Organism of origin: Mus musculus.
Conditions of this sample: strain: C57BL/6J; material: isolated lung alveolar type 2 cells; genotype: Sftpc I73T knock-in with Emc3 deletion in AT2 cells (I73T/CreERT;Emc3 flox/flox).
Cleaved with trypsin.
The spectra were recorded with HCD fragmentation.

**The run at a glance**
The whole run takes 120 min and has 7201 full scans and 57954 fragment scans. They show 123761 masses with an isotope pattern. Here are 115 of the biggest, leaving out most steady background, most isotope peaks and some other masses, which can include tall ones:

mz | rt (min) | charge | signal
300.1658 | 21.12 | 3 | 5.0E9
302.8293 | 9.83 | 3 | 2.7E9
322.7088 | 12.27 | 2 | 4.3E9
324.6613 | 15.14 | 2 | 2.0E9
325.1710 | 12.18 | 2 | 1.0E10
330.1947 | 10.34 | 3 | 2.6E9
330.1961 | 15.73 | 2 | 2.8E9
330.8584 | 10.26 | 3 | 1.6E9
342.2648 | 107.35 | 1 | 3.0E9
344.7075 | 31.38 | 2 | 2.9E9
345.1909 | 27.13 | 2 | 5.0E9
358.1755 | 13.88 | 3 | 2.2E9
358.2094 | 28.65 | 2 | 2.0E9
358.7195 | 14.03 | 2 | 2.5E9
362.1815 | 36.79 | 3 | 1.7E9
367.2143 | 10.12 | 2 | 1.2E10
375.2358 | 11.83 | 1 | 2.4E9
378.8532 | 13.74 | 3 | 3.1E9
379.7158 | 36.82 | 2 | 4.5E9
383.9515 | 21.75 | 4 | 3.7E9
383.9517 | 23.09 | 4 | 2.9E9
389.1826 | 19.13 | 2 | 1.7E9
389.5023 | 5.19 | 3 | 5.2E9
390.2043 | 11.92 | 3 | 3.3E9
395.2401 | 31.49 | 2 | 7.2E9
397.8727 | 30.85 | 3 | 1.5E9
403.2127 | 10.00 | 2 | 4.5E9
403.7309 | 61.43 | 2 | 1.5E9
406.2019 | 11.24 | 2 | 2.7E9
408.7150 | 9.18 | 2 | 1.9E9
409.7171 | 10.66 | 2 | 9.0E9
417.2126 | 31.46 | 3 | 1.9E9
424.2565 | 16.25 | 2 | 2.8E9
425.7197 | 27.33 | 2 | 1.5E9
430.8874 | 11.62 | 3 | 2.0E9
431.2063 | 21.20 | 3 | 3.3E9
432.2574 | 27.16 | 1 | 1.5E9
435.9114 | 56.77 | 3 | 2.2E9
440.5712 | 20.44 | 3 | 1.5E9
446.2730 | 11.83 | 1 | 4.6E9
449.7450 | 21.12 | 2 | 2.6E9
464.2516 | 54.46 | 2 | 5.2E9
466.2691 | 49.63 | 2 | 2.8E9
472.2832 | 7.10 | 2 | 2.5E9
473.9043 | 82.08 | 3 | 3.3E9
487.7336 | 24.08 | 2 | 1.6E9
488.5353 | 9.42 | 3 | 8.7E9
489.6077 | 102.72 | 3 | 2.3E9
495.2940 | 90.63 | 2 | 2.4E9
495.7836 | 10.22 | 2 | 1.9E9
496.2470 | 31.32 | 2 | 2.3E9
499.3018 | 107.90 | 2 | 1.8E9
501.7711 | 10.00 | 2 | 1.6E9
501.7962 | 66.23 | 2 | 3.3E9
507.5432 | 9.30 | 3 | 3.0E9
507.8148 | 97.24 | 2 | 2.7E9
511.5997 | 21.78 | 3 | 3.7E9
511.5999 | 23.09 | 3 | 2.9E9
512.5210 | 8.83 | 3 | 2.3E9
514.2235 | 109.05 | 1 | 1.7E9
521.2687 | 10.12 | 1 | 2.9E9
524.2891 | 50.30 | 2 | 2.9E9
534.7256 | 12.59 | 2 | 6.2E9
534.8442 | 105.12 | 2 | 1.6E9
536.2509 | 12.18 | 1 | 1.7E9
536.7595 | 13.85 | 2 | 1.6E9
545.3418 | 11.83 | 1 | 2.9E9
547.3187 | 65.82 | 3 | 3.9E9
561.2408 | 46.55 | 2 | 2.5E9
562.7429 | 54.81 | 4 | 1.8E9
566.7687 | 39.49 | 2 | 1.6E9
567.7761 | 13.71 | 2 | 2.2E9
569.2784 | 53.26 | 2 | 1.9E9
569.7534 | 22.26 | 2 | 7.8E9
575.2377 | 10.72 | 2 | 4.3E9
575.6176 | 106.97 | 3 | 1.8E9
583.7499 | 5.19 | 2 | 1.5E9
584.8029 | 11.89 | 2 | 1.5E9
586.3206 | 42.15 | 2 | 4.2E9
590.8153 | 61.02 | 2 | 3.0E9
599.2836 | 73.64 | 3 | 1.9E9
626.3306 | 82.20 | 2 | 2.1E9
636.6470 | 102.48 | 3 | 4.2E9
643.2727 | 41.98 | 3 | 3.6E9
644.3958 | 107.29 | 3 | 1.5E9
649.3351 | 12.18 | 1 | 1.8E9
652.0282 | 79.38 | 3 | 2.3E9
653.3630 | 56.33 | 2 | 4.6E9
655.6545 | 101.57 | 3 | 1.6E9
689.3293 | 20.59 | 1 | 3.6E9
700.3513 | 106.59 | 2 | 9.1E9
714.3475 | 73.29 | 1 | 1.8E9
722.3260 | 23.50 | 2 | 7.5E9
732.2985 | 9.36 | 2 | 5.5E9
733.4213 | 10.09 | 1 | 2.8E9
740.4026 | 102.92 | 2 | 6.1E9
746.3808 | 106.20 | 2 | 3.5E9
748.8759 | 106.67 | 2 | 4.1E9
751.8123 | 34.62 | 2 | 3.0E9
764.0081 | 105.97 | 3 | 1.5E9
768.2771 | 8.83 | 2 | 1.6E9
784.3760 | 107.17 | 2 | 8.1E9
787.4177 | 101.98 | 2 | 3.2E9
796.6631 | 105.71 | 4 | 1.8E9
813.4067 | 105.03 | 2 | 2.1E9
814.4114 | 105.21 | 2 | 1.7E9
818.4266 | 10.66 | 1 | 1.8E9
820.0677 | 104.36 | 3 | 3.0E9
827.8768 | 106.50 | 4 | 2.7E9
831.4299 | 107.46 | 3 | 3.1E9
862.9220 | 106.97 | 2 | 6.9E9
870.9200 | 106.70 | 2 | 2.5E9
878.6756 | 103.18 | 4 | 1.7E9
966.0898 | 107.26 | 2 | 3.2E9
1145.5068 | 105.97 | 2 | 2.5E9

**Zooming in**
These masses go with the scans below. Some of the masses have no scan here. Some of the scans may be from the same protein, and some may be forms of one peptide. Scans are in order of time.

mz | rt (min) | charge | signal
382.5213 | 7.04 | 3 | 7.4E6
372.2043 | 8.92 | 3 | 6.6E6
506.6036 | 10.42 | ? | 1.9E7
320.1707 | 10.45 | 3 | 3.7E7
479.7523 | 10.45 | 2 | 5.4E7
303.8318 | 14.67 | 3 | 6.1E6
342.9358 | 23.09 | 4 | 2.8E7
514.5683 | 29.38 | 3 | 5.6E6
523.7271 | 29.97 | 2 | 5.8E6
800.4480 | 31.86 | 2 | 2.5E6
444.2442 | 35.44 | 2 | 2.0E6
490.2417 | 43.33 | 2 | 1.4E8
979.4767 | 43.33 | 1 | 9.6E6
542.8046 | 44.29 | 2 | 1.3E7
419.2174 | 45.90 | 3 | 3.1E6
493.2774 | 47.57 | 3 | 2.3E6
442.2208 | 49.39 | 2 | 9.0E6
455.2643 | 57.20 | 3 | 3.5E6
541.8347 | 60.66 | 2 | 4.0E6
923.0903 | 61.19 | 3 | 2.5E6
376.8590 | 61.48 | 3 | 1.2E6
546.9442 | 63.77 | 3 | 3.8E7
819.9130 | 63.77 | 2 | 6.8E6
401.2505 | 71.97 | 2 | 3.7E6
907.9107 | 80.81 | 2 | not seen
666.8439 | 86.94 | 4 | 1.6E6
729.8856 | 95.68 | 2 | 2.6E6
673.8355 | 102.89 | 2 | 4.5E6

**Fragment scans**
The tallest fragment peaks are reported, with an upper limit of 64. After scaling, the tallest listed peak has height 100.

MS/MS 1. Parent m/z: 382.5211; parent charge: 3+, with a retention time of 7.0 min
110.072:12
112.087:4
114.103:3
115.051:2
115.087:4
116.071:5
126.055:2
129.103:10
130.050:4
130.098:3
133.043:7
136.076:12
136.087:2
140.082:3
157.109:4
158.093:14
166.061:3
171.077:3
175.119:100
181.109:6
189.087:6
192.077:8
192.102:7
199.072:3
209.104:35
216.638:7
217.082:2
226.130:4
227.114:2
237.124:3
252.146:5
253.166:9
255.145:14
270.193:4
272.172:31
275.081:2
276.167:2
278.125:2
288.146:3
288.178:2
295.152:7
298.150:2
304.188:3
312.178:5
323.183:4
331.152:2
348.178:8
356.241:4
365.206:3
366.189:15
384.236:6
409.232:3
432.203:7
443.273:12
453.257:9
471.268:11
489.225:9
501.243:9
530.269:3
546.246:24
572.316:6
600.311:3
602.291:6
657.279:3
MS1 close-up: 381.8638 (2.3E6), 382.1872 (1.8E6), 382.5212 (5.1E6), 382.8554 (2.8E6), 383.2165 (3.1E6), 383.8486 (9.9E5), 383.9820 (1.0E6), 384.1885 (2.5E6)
Candidate: IRGGSEGGC[Carbamidomethyl]PR
How sure: high
Fragment ions:
mz,ion
175.119,y1
272.172,y2
432.203,y3
489.225,y4
546.246,y5
270.193,b2
384.236,b4
471.268,b5
600.311,b6
157.109,y1-H2O
158.093,y1-NH3
255.145,y2-NH3
657.279,y6-H2O
253.166,b2-NH3
453.257,b5-H2O
356.241,a4
443.273,a5
572.316,a6
115.051,int GG
189.087,int SE-CO
199.072,int SE-H2O
217.082,int SE
275.081,int GGC[Carbamidomethyl]
112.087,imm. R-NH3
133.043,imm. C(cam)

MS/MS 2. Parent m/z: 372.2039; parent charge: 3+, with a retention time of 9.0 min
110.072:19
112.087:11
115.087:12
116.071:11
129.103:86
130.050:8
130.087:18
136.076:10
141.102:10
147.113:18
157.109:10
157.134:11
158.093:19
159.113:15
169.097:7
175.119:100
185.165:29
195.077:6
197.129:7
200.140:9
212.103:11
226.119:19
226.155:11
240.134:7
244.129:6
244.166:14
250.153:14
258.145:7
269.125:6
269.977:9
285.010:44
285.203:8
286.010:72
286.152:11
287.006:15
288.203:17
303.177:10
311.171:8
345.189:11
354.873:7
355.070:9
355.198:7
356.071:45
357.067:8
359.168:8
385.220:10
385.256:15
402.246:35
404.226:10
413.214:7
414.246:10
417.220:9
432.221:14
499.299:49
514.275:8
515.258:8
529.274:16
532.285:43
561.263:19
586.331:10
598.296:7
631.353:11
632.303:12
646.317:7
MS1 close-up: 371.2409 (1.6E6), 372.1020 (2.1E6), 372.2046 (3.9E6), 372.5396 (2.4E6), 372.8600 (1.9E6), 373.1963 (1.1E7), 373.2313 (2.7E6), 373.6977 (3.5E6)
Candidate: RKEDSPNLR
How sure: high
Fragment ions:
mz,ion
175.119,y1
288.203,y2
402.246,y3
499.299,y4
250.153,y4++
586.331,y5
285.203,b2
414.246,b3
529.274,b4
157.109,y1-H2O
158.093,y1-NH3
385.220,y3-NH3
598.296,b5-H2O
112.087,imm. R-NH3

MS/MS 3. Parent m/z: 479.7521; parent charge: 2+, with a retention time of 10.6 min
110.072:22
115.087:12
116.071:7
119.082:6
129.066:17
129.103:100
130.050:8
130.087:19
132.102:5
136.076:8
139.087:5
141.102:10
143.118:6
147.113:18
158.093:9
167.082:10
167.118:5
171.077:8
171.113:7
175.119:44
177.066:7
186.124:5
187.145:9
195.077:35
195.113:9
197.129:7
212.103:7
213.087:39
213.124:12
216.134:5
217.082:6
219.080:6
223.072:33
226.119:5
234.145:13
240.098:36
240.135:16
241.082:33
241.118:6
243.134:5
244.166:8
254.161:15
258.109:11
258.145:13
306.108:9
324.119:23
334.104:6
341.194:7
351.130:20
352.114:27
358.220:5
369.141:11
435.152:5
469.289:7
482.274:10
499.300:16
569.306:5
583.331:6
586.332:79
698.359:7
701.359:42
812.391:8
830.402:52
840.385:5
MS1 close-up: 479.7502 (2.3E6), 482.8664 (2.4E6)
Relative to scan 2, this peptide measures about 156.10 Da lighter. Shared peaks include that scan's y1, y4 and y5. Moved by the same mass: that scan's b3 to 258.145 (b2 here).
Candidate: KEDSPNLR
How sure: high
Fragment ions:
mz,ion
175.119,y1
499.300,y4
586.332,y5
701.359,y6
830.402,y7
258.145,b2
158.093,y1-NH3
482.274,y4-NH3
569.306,y5-NH3
812.391,y7-H2O
240.135,b2-H2O
241.118,b2-NH3

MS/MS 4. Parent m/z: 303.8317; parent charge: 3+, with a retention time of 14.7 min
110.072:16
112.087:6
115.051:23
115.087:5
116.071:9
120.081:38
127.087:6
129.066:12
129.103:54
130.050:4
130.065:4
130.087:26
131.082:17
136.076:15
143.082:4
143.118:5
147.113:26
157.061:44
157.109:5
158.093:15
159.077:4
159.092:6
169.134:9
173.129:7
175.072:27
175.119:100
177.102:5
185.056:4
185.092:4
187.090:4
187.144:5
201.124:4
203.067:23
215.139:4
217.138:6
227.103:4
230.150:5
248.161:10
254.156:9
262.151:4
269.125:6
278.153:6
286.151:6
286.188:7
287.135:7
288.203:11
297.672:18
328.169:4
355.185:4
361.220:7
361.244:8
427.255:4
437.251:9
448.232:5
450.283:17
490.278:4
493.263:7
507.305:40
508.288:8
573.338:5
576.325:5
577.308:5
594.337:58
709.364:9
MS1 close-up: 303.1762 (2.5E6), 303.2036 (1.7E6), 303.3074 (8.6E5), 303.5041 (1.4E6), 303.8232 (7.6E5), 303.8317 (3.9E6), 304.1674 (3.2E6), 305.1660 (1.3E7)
Candidate: LSDSGFKR
How sure: high
Fragment ions:
mz,ion
175.119,y1
450.283,y3
507.305,y4
254.156,y4++
594.337,y5
297.672,y5++
709.364,y6
355.185,y6++
201.124,b2
157.109,y1-H2O
158.093,y1-NH3
286.188,y2-NH3
490.278,y4-NH3
576.325,y5-H2O
577.308,y5-NH3
173.129,a2
175.072,int SD-CO
185.056,int SD-H2O
203.067,int SD
112.087,imm. R-NH3
120.081,imm. F

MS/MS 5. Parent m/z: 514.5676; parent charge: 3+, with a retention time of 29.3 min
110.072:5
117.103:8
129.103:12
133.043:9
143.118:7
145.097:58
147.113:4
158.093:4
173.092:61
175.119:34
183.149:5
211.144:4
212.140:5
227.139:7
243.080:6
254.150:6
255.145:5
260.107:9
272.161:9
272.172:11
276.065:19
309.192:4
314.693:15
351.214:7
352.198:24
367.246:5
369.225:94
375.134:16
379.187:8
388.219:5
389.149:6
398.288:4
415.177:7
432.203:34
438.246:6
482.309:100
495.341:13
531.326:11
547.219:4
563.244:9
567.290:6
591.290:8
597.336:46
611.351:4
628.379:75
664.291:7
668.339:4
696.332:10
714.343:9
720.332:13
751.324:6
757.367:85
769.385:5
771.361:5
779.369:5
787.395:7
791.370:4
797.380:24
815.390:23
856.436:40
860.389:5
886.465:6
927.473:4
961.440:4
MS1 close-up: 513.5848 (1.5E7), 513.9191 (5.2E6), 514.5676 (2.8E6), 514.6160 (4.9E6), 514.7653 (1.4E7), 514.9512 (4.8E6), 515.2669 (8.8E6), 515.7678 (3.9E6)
Candidate: TGRFEEASTMPC[Carbamidomethyl]R
How sure: fairly high
Fragment ions:
mz,ion
175.119,y1
432.203,y3
563.244,y4
664.291,y5
751.324,y6
158.093,b3++
591.290,b5
720.332,b6
791.370,b7
415.177,y3-NH3
860.389,b8-H2O
961.440,b9-H2O
133.043,imm. C(cam)
Likely co-fragmented peptide: TAVC[Carbamidomethyl]DIPPR/2 at m/z 514.77, with b2 173.092, b3 272.161, y2 272.172, y3 369.225, y4 482.309, b5 547.219, y5 597.336, y6 757.367, y7 856.436, y8 927.473

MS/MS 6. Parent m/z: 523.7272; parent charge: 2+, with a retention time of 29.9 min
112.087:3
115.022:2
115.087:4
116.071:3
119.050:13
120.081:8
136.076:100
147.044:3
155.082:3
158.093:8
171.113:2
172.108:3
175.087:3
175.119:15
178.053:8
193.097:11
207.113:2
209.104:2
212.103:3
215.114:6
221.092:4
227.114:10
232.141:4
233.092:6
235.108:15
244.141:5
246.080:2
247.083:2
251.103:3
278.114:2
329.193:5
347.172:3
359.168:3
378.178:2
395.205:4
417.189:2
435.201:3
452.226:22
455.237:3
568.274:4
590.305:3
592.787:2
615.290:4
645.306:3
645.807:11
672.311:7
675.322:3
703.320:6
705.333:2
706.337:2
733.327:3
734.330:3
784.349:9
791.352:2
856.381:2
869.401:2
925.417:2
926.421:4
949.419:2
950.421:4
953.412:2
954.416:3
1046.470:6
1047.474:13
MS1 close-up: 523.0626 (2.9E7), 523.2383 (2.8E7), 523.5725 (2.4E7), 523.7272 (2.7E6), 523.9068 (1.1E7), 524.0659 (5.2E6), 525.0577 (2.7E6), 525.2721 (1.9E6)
Candidate: DFSETYER
How sure: fairly high
Fragment ions:
mz,ion
175.119,y1
568.274,y4
784.349,y6
158.093,y1-NH3
235.108,a2
112.087,imm. R-NH3
120.081,imm. F
136.076,imm. Y

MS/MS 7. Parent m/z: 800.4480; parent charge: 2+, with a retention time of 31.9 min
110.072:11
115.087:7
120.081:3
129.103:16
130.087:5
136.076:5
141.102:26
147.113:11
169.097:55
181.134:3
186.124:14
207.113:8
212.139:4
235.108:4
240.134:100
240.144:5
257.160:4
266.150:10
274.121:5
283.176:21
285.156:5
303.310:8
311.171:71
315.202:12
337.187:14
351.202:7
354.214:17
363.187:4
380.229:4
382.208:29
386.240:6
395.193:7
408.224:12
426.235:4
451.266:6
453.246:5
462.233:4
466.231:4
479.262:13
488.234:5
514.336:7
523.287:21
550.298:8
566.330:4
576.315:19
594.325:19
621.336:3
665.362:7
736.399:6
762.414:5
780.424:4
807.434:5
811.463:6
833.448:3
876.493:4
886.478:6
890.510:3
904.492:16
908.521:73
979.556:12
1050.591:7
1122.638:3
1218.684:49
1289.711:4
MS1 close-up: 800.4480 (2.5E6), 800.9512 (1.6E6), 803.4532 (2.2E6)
Candidate: AAPAAPAAAPPAEKAPAK
How sure: high
Fragment ions:
mz,ion
147.113,y1
315.202,y3
386.240,y4
514.336,y5
811.463,y8
908.521,y9
979.556,y10
1050.591,y11
1218.684,y13
1289.711,y14
240.134,b3
311.171,b4
382.208,b5
479.262,b6
550.298,b7
621.336,b8
886.478,b11
129.103,y1-H2O
130.087,y1-NH3
890.510,y9-H2O
115.087,a2
212.139,a3
283.176,a4
354.214,a5
451.266,a6
141.102,int AP-CO
169.097,int AP
266.150,int APP
337.187,int PAAP
395.193,int PPAE
408.224,int PAAPA
426.235,int PAEK
523.287,int PPAEK
594.325,int PPAEKA

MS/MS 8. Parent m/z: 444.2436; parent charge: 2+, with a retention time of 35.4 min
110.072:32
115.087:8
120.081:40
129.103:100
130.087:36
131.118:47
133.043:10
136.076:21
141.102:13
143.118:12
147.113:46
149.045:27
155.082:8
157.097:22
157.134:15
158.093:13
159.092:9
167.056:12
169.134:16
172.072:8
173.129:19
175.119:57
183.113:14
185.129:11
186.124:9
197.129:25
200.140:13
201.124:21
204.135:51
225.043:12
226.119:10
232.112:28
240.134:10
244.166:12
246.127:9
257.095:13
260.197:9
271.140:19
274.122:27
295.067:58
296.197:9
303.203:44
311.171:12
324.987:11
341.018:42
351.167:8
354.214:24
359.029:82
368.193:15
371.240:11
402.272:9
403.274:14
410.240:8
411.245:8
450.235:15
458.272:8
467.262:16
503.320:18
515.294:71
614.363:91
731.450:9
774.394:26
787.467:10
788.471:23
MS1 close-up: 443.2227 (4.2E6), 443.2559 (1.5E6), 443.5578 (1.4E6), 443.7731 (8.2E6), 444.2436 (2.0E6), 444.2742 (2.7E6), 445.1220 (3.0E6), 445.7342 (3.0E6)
Candidate: LC[Carbamidomethyl]VGSPVR
How sure: high
Fragment ions:
mz,ion
175.119,y1
371.240,y3
458.272,y4
515.294,y5
614.363,y6
774.394,y7
274.122,b2
158.093,y1-NH3
354.214,y3-NH3
246.127,a2
133.043,imm. C(cam)
Likely co-fragmented peptide: VGNLTVVGK/2 at m/z 443.77, with y1 147.113, b2 157.097, y2 204.135, b3 271.140, y3 303.203, y4 402.272, y5 503.320, y8 787.467

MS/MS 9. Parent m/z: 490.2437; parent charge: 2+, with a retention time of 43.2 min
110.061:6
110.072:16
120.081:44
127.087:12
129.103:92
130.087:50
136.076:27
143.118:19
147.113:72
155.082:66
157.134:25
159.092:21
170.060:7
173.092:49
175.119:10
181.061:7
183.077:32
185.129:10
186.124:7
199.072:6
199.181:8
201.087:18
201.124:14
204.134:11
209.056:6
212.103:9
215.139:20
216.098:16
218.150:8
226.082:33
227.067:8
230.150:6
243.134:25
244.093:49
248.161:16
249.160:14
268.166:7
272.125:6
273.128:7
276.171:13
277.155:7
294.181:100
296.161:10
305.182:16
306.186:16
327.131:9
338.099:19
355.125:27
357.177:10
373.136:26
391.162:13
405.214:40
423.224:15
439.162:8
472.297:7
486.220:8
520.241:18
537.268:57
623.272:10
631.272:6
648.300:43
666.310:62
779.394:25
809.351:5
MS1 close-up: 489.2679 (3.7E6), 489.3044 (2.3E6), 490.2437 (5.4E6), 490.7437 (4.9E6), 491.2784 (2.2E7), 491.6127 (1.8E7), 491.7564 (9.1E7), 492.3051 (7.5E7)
Candidate: EALENEFK
How sure: high
Fragment ions:
mz,ion
147.113,y1
294.181,y2
423.224,y3
537.268,y4
666.310,y5
779.394,y6
201.087,b2
129.103,y1-H2O
130.087,y1-NH3
276.171,y2-H2O
277.155,y2-NH3
405.214,y3-H2O
520.241,y4-NH3
648.300,y5-H2O
183.077,b2-H2O
296.161,b3-H2O
173.092,a2
157.134,int AL-CO
185.129,int AL
215.139,int LE-CO
216.098,int EN-CO
226.082,int EN-H2O
243.134,int LE
244.093,int EN
355.125,int ENE-H2O
357.177,int LEN
373.136,int ENE
391.162,int NEF
486.220,int LENE
120.081,imm. F

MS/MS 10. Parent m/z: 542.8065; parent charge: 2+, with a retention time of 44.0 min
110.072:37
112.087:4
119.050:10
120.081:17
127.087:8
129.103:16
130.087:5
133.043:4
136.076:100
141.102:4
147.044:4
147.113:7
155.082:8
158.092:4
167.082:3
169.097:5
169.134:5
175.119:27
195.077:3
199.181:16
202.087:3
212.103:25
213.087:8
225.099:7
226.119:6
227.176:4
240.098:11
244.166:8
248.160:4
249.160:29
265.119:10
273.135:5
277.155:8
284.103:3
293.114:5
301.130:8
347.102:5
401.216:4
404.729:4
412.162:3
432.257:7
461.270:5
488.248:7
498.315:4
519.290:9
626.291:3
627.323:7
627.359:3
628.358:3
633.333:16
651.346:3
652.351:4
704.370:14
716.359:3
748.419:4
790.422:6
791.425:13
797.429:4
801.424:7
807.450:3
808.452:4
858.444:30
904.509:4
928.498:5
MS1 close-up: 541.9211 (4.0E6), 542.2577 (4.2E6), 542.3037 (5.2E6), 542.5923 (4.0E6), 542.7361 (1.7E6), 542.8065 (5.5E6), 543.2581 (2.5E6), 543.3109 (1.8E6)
Candidate: LLGPANSGLSR
How sure: fairly high
Fragment ions:
mz,ion
175.119,y1
432.257,y4
519.290,y5
633.333,y6
704.370,y7
801.424,y8
401.216,y8++
858.444,y9
227.176,b2
158.092,y1-NH3
199.181,a2
226.119,int GPA
112.087,imm. R-NH3
Likely co-fragmented peptide: RVGAENVAIVEPSER/3 at m/z 542.63, with y4 488.248, b6 627.323, y6 716.359, b8 797.429

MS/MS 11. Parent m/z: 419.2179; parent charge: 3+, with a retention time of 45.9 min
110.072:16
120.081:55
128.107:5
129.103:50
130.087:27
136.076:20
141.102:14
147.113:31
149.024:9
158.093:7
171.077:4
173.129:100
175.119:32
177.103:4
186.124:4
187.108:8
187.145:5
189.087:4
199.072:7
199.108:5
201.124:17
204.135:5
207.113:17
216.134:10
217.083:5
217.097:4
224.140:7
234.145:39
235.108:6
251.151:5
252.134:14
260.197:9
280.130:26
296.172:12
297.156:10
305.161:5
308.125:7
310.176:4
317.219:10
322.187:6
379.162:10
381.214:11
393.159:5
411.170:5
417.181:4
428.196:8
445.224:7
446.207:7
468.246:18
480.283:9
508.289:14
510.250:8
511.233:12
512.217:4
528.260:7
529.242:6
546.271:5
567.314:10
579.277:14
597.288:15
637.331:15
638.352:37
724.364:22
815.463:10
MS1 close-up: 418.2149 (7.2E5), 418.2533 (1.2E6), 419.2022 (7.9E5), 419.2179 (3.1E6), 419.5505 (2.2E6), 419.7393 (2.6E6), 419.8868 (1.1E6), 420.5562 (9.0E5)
Candidate: QK[Carbamidomethyl]MTLESFSK
How sure: low
Could also be: [Carbamidomethyl]-QKMTLESFSK [very low]
Fragment ions under the best match:
mz,ion
147.113,y1
234.145,y2
381.214,y3
468.246,y4
597.288,y5
445.224,b3
546.271,b4
129.103,y1-H2O
130.087,y1-NH3
216.134,y2-H2O
579.277,y5-H2O
296.172,b2-H2O
297.156,b2-NH3
428.196,b3-NH3
528.260,b4-H2O
529.242,b4-NH3
120.081,imm. F

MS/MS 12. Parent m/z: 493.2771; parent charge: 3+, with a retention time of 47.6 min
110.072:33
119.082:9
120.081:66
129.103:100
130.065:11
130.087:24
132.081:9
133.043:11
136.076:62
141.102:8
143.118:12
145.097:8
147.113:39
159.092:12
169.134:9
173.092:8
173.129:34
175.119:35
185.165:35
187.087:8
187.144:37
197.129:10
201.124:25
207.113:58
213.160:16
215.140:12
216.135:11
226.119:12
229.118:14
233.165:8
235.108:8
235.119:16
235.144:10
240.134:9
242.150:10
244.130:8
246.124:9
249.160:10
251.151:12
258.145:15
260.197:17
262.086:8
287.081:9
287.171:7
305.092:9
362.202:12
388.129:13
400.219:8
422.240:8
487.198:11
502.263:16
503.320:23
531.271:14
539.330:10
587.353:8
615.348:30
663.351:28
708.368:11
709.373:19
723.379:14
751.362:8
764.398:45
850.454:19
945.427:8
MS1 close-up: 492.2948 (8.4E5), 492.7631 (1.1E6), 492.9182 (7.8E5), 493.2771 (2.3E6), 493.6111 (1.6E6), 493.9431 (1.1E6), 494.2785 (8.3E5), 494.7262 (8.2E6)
Candidate: SKASAGLVTC[Carbamidomethyl]GSVLK
How sure: high
Fragment ions:
mz,ion
147.113,y1
260.197,y2
503.320,y5
663.351,y6
764.398,y7
216.135,b2
287.171,b3
502.263,b6
615.348,b7
129.103,y1-H2O
130.087,y1-NH3
215.140,y4-NH3++
587.353,a7
226.119,int GSV-H2O
242.150,int AGL
244.130,int GSV
287.081,int C[Carbamidomethyl]GS-H2O
305.092,int C[Carbamidomethyl]GS
133.043,imm. C(cam)

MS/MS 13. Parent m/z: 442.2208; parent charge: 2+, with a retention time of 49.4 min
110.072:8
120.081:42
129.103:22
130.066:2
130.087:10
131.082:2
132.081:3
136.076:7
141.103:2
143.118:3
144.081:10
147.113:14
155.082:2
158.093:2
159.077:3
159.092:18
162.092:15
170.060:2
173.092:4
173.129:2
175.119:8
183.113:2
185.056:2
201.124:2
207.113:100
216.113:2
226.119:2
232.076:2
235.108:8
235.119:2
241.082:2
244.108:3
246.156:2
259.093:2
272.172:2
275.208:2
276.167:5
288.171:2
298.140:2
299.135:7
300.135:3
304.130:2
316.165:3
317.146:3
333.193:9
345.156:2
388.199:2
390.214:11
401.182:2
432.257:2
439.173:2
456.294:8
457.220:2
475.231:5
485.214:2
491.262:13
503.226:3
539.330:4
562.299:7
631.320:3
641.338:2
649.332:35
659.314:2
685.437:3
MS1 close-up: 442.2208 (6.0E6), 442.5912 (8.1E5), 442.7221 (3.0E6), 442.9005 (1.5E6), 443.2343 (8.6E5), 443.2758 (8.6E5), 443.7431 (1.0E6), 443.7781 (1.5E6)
Candidate: SFSATGWK
How sure: high
Fragment ions:
mz,ion
147.113,y1
333.193,y2
390.214,y3
491.262,y4
562.299,y5
649.332,y6
235.108,b2
129.103,y1-H2O
130.087,y1-NH3
316.165,y2-NH3
631.320,y6-H2O
304.130,b3-H2O
207.113,a2
131.082,int SA-CO
155.082,int AT-H2O
159.077,int SA
173.092,int AT
216.113,int GW-CO
244.108,int GW
317.146,int SATG
345.156,int TGW
120.081,imm. F
159.092,imm. W

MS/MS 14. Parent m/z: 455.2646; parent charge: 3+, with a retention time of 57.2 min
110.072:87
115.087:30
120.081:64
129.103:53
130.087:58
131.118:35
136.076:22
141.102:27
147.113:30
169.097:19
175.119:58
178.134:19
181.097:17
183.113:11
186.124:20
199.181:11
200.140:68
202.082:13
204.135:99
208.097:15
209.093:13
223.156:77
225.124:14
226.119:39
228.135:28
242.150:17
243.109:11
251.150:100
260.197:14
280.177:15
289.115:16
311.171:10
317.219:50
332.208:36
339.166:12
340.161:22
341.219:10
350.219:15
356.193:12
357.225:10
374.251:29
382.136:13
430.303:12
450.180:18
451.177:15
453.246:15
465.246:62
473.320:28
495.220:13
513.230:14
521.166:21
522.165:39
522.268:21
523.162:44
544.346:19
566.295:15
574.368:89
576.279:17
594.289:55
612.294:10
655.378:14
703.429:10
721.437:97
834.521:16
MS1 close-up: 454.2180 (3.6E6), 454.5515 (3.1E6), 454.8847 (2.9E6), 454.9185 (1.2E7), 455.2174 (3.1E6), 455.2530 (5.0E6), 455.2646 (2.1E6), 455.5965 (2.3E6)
Candidate: LQSSNIFTVAKR
How sure: high
Fragment ions:
mz,ion
175.119,y1
374.251,y3
473.320,y4
574.368,y5
721.437,y6
834.521,y7
242.150,b2
357.225,y3-NH3
703.429,y6-H2O
225.124,b2-NH3
311.171,b3-H2O
513.230,b5-NH3
289.115,int SSN
120.081,imm. F

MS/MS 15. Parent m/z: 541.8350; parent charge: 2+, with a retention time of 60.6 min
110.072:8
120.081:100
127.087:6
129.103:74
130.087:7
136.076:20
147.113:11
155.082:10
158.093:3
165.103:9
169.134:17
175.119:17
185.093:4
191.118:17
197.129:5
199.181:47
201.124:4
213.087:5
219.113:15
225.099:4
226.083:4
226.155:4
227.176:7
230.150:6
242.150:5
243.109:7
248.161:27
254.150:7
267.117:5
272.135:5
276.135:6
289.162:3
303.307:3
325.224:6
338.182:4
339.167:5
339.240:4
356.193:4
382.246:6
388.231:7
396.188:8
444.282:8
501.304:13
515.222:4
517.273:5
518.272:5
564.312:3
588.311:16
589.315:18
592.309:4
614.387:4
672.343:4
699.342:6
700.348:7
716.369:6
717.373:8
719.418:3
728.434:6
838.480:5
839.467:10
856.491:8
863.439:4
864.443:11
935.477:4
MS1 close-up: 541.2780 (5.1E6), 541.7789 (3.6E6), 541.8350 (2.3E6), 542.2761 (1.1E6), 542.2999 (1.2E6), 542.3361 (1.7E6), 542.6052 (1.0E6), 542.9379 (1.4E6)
Candidate: LIQNLGPVKT
How sure: high
Fragment ions:
mz,ion
248.161,y2
444.282,y4
501.304,y5
614.387,y6
728.434,y7
856.491,y8
227.176,b2
230.150,y2-H2O
242.150,y5-H2O++
838.480,y8-H2O
839.467,y8-NH3
199.181,a2
254.150,int GPV
325.224,int PVK
356.193,int IQN
382.246,int GPVK

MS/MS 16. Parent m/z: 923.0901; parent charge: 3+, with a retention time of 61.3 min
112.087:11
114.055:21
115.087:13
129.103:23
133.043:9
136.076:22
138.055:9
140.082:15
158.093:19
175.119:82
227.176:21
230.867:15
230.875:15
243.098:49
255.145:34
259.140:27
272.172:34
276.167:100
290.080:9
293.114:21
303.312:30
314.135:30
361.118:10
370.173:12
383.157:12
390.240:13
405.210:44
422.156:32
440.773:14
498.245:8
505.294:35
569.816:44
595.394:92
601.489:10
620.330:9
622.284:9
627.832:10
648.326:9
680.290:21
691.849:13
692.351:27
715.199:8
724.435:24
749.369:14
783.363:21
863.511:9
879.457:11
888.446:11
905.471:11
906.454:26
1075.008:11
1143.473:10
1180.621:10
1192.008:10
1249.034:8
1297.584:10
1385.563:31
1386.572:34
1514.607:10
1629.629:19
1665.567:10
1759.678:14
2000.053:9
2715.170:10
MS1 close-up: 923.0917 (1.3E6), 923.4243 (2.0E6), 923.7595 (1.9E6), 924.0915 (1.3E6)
Candidate: [Acetyl]-AEAC[Carbamidomethyl]EPTRPSEDEDEEREPLLPR
How sure: high
Fragment ions:
mz,ion
175.119,y1
272.172,y2
595.394,y5
724.435,y6
440.773,y7++
505.294,y8++
569.816,y9++
691.849,y11++
749.369,y12++
114.055,b1
243.098,b2
314.135,b3
1385.563,b12
1514.607,b13
1629.629,b14
1192.008,b20++
158.093,y1-NH3
255.145,y2-NH3
863.511,y7-NH3
227.176,int LL
290.080,int C[Carbamidomethyl]E
361.118,int EAC[Carbamidomethyl]
112.087,imm. R-NH3
133.043,imm. C(cam)
1386.572,b12 iso1

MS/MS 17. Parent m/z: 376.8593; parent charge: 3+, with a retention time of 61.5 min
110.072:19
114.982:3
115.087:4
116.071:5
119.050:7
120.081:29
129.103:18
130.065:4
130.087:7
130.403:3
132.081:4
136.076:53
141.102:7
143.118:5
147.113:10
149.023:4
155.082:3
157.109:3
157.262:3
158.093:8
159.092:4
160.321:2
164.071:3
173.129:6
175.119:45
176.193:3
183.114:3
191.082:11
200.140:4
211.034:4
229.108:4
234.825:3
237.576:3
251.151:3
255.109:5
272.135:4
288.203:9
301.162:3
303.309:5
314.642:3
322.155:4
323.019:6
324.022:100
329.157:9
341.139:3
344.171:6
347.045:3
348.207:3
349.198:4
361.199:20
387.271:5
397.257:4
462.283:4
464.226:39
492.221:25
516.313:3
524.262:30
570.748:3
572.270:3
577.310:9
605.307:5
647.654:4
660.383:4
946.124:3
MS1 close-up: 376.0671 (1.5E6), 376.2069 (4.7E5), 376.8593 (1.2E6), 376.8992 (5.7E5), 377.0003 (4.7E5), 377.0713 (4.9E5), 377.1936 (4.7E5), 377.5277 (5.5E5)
Candidate: DRGYIYWR
How sure: high
Fragment ions:
mz,ion
175.119,y1
361.199,y2
524.262,y3
272.135,b2
329.157,b3
492.221,b4
605.307,b5
157.109,y1-H2O
158.093,y1-NH3
344.171,y2-NH3
255.109,b2-NH3
301.162,a3
464.226,a4
577.310,a5
136.076,imm. Y
159.092,imm. W

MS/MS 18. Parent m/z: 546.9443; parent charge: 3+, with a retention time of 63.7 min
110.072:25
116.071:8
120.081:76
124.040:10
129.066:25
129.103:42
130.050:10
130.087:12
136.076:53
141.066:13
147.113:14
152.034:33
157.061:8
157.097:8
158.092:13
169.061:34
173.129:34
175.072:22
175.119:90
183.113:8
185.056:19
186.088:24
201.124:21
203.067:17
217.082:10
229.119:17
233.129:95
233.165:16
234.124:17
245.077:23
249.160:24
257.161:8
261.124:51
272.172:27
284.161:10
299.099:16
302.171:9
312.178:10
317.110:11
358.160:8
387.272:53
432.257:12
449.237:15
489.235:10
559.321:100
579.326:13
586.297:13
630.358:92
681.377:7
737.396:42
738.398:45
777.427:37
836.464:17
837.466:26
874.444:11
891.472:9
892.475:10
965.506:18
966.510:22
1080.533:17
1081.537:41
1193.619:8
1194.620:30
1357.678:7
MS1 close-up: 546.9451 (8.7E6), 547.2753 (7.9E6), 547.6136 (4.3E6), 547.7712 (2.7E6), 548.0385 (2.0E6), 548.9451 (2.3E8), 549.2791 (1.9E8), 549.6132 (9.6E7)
Candidate: GQPYIDEVGTFKER
How sure: high
Fragment ions:
mz,ion
175.119,y1
432.257,y3
579.326,y4
737.396,y6
836.464,y7
965.506,y8
1080.533,y9
1193.619,y10
186.088,b2
169.061,b2-NH3
158.092,a2
358.160,int IDE
489.235,int PYID
120.081,imm. F
136.076,imm. Y
Likely co-fragmented peptide: DSNFAGDLVR/2 at m/z 547.27, with b2 203.067, b3 317.110, y3 387.272, y5 559.321, y6 630.358, y7 777.427, y8 891.472

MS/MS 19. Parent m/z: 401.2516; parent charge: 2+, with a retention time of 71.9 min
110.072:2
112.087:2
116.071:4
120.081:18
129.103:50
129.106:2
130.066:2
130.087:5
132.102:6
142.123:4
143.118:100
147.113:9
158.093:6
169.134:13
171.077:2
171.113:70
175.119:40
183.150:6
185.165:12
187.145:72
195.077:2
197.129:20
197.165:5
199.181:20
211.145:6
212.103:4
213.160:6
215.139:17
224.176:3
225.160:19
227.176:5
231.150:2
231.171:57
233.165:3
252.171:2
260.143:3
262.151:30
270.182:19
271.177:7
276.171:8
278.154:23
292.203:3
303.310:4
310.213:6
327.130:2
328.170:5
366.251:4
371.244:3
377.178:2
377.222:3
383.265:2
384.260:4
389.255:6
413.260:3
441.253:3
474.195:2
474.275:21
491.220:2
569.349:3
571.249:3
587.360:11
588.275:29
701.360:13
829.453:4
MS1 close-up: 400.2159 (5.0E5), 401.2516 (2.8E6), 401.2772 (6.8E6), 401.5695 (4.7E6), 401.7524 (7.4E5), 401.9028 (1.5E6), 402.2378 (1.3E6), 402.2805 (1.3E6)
Candidate: TLLPVMK
How sure: high
Fragment ions:
mz,ion
147.113,y1
278.154,y2
377.222,y3
474.275,y4
587.360,y5
215.139,b2
129.103,y1-H2O
130.087,y1-NH3
260.143,y2-H2O
197.129,b2-H2O
310.213,b3-H2O
187.145,a2
328.170,int PVM
441.253,int LPVM

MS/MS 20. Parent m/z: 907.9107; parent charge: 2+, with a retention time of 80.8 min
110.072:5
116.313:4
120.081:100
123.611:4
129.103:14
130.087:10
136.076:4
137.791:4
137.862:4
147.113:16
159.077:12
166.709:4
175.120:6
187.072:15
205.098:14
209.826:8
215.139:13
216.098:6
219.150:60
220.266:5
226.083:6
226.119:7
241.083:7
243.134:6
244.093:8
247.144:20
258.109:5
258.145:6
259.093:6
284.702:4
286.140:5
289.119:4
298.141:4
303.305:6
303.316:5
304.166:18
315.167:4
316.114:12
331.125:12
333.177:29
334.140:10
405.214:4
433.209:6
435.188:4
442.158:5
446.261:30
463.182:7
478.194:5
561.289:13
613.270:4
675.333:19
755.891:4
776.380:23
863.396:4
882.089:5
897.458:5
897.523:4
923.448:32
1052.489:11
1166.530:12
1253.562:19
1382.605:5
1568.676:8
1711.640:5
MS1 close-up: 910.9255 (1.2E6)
Candidate: VFGEESNEFTNDLGEK
How sure: high
Fragment ions:
mz,ion
147.113,y1
333.177,y3
446.261,y4
561.289,y5
675.333,y6
776.380,y7
923.448,y8
1052.489,y9
1166.530,y10
1253.562,y11
1382.605,y12
1568.676,y14
247.144,b2
304.166,b3
433.209,b4
129.103,y1-H2O
130.087,y1-NH3
258.145,y2-H2O
315.167,y3-H2O
219.150,a2
405.214,a4
159.077,int GE-CO
187.072,int GE
205.098,int FG
216.098,int TN
226.083,int NE-H2O
241.083,int EE-H2O
244.093,int NE
259.093,int EE
286.140,int DLG
316.114,int GEE
331.125,int ESN
334.140,int FGE
463.182,int FGEE
478.194,int SNEF
120.081,imm. F

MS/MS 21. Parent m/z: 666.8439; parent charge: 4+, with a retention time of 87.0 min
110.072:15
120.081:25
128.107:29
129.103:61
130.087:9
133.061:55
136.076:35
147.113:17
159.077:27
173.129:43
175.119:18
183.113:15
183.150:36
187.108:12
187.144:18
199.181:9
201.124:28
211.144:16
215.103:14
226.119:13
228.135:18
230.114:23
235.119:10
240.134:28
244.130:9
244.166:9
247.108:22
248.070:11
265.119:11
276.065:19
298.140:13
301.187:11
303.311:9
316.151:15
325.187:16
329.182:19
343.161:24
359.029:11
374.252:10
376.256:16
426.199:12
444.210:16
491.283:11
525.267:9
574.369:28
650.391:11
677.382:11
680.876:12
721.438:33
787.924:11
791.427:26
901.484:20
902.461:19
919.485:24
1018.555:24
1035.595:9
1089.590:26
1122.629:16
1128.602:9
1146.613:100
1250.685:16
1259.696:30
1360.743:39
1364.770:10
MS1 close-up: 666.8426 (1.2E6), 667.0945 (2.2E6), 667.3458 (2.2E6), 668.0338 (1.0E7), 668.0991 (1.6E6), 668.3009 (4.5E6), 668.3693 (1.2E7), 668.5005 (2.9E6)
Against scan 14, the neutral mass is about 1300.57 Da heavier. The peaks in common include that scan's y1, y3, y5 and y6.
Candidate: DC[Carbamidomethyl]PLNTEAASNKLQSSNIFTVAKR
How sure: fairly high
Fragment ions:
mz,ion
175.119,y1
374.252,y3
574.369,y5
721.438,y6
1035.595,y9
1122.629,y10
1250.685,y11
1146.613,y21++
276.065,b2
248.070,a2
230.114,int AAS
325.187,int PLN
329.182,int LNT
120.081,imm. F

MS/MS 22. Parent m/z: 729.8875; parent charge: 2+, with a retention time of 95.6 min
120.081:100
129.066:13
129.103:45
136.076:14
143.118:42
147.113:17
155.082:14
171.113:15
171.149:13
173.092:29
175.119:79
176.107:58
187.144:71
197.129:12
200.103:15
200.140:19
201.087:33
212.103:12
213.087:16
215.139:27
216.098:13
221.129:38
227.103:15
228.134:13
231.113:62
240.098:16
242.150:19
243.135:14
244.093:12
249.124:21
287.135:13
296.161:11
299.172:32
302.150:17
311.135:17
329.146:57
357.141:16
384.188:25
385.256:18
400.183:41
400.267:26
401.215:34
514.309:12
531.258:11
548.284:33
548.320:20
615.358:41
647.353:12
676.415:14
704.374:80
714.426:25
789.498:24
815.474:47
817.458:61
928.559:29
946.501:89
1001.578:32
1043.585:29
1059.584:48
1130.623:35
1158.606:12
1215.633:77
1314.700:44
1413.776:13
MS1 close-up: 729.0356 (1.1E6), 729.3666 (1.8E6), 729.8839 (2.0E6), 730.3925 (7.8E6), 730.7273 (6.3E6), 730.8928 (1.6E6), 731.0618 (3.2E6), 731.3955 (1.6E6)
Candidate: AEQAIEIGVFPER
How sure: high
Fragment ions:
mz,ion
175.119,y1
401.215,y3
548.284,y4
647.353,y5
704.374,y6
817.458,y7
946.501,y8
1059.584,y9
1130.623,y10
201.087,b2
329.146,b3
400.183,b4
287.135,y2-NH3
384.188,y3-NH3
531.258,y4-NH3
311.135,b3-H2O
173.092,a2
143.118,int IG-CO
171.113,int IG
200.103,int QA
215.139,int IE-CO
227.103,int PE
243.135,int IE
120.081,imm. F

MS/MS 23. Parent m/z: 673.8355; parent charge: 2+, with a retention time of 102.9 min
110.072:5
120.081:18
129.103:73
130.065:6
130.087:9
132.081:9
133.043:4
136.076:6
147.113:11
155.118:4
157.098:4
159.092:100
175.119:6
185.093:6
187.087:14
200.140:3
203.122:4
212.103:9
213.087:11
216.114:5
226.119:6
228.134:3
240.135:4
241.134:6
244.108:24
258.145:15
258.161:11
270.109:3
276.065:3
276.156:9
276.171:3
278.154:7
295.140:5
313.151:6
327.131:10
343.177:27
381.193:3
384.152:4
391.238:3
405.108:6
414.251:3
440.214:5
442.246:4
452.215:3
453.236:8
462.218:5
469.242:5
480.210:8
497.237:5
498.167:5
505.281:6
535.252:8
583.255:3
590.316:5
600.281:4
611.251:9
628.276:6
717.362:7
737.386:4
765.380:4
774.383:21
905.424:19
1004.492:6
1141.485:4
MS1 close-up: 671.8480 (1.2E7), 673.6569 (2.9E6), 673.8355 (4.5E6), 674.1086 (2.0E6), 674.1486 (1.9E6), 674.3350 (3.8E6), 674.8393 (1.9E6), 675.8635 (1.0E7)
Candidate: VGWVMGPDNIMK
How sure: high
Fragment ions:
mz,ion
147.113,y1
278.154,y2
391.238,y3
505.281,y4
717.362,y6
774.383,y7
905.424,y8
1004.492,y9
157.098,b2
343.177,b3
442.246,b4
130.087,y1-NH3
129.103,a2
414.251,a4
185.093,int PD-CO
200.140,int NI-CO
213.087,int PD
216.114,int GW-CO
228.134,int NI
244.108,int GW
270.109,int GPD
327.131,int PDN
384.152,int GPDN
440.214,int PDNI
159.092,imm. W

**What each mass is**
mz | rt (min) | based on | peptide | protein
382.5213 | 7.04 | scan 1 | IRGGSEGGC[Carbamidomethyl]PR | Sdf2l1
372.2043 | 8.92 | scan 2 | RKEDSPNLR | Gsto1
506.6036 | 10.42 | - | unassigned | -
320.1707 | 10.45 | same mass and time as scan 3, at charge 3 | KEDSPNLR | Gsto1
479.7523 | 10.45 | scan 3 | KEDSPNLR | Gsto1
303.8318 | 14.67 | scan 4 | LSDSGFKR | C5
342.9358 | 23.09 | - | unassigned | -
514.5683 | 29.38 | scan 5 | TGRFEEASTMPC[Carbamidomethyl]R | Tbl2
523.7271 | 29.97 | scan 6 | DFSETYER | Hexim1
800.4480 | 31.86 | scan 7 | AAPAAPAAAPPAEKAPAK | H1-2
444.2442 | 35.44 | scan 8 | LC[Carbamidomethyl]VGSPVR | Huwe1
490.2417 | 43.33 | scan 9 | EALENEFK | Gsto1
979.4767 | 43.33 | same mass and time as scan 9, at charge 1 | EALENEFK | Gsto1
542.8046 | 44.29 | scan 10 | LLGPANSGLSR | Nme7
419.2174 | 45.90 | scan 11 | QK[Carbamidomethyl]MTLESFSK (only a guess) | Gsto1, if the peptide is right
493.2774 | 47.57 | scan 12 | SKASAGLVTC[Carbamidomethyl]GSVLK | Sdf2l1
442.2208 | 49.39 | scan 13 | SFSATGWK | Kyat1
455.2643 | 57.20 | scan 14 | LQSSNIFTVAKR | Ap1b1
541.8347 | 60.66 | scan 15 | LIQNLGPVKT | Inpp1
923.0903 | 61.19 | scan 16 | [Acetyl]-AEAC[Carbamidomethyl]EPTRPSEDEDEEREPLLPR | Pi4k2b
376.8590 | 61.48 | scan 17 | DRGYIYWR | Ap1b1 (or a close relative)
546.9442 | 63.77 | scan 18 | GQPYIDEVGTFKER | a variant or close relative of Mpz
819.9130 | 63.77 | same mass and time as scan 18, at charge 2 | GQPYIDEVGTFKER | a variant or close relative of Mpz
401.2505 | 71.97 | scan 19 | TLLPVMK | C5
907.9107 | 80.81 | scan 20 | VFGEESNEFTNDLGEK | Inpp1
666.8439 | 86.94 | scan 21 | DC[Carbamidomethyl]PLNTEAASNKLQSSNIFTVAKR | Ap1b1
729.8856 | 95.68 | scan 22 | AEQAIEIGVFPER | Pi4k2b
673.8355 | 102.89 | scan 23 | VGWVMGPDNIMK | Kyat1

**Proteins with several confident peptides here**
- Scans 1 and 12: 2 peptides of Stromal cell-derived factor 2-like protein 1 (Sdf2l1, Q9ESP1). These scans cover residues 29-43 and 84-94 of its 221 residues.
- Scans 2, 3 and 9: 3 peptides of Glutathione S-transferase omega-1 (Gsto1, O09131). These scans cover residues 135-151 of its 240 residues. Scan 11 may belong here too.
- Scans 4 and 19: 2 peptides of Complement C5 (C5, P06684). These scans cover residues 760-766 and 1398-1405 of its 1680 residues.
- Scans 13 and 23: 2 peptides of Kynurenine--oxoglutarate transaminase 1 (Kyat1, Q8BTY1). These scans cover residues 248-267 of its 424 residues.
- Scans 14, 17 and 21: 3 peptides of AP-1 complex subunit beta-1 (Ap1b1, O35643). These scans cover residues 521-528 and 862-885 of its 943 residues. 1 of the peptides could also come from a close relative.
- Scans 15 and 20: 2 peptides of Inositol polyphosphate 1-phosphatase (Inpp1, P49442). These scans cover residues 76-91 and 385-394 of its 396 residues.
- Scans 16 and 22: 2 peptides of Phosphatidylinositol 4-kinase type 2-beta (Pi4k2b, Q8CBQ5). These scans cover residues 2-24 and 101-113 of its 469 residues.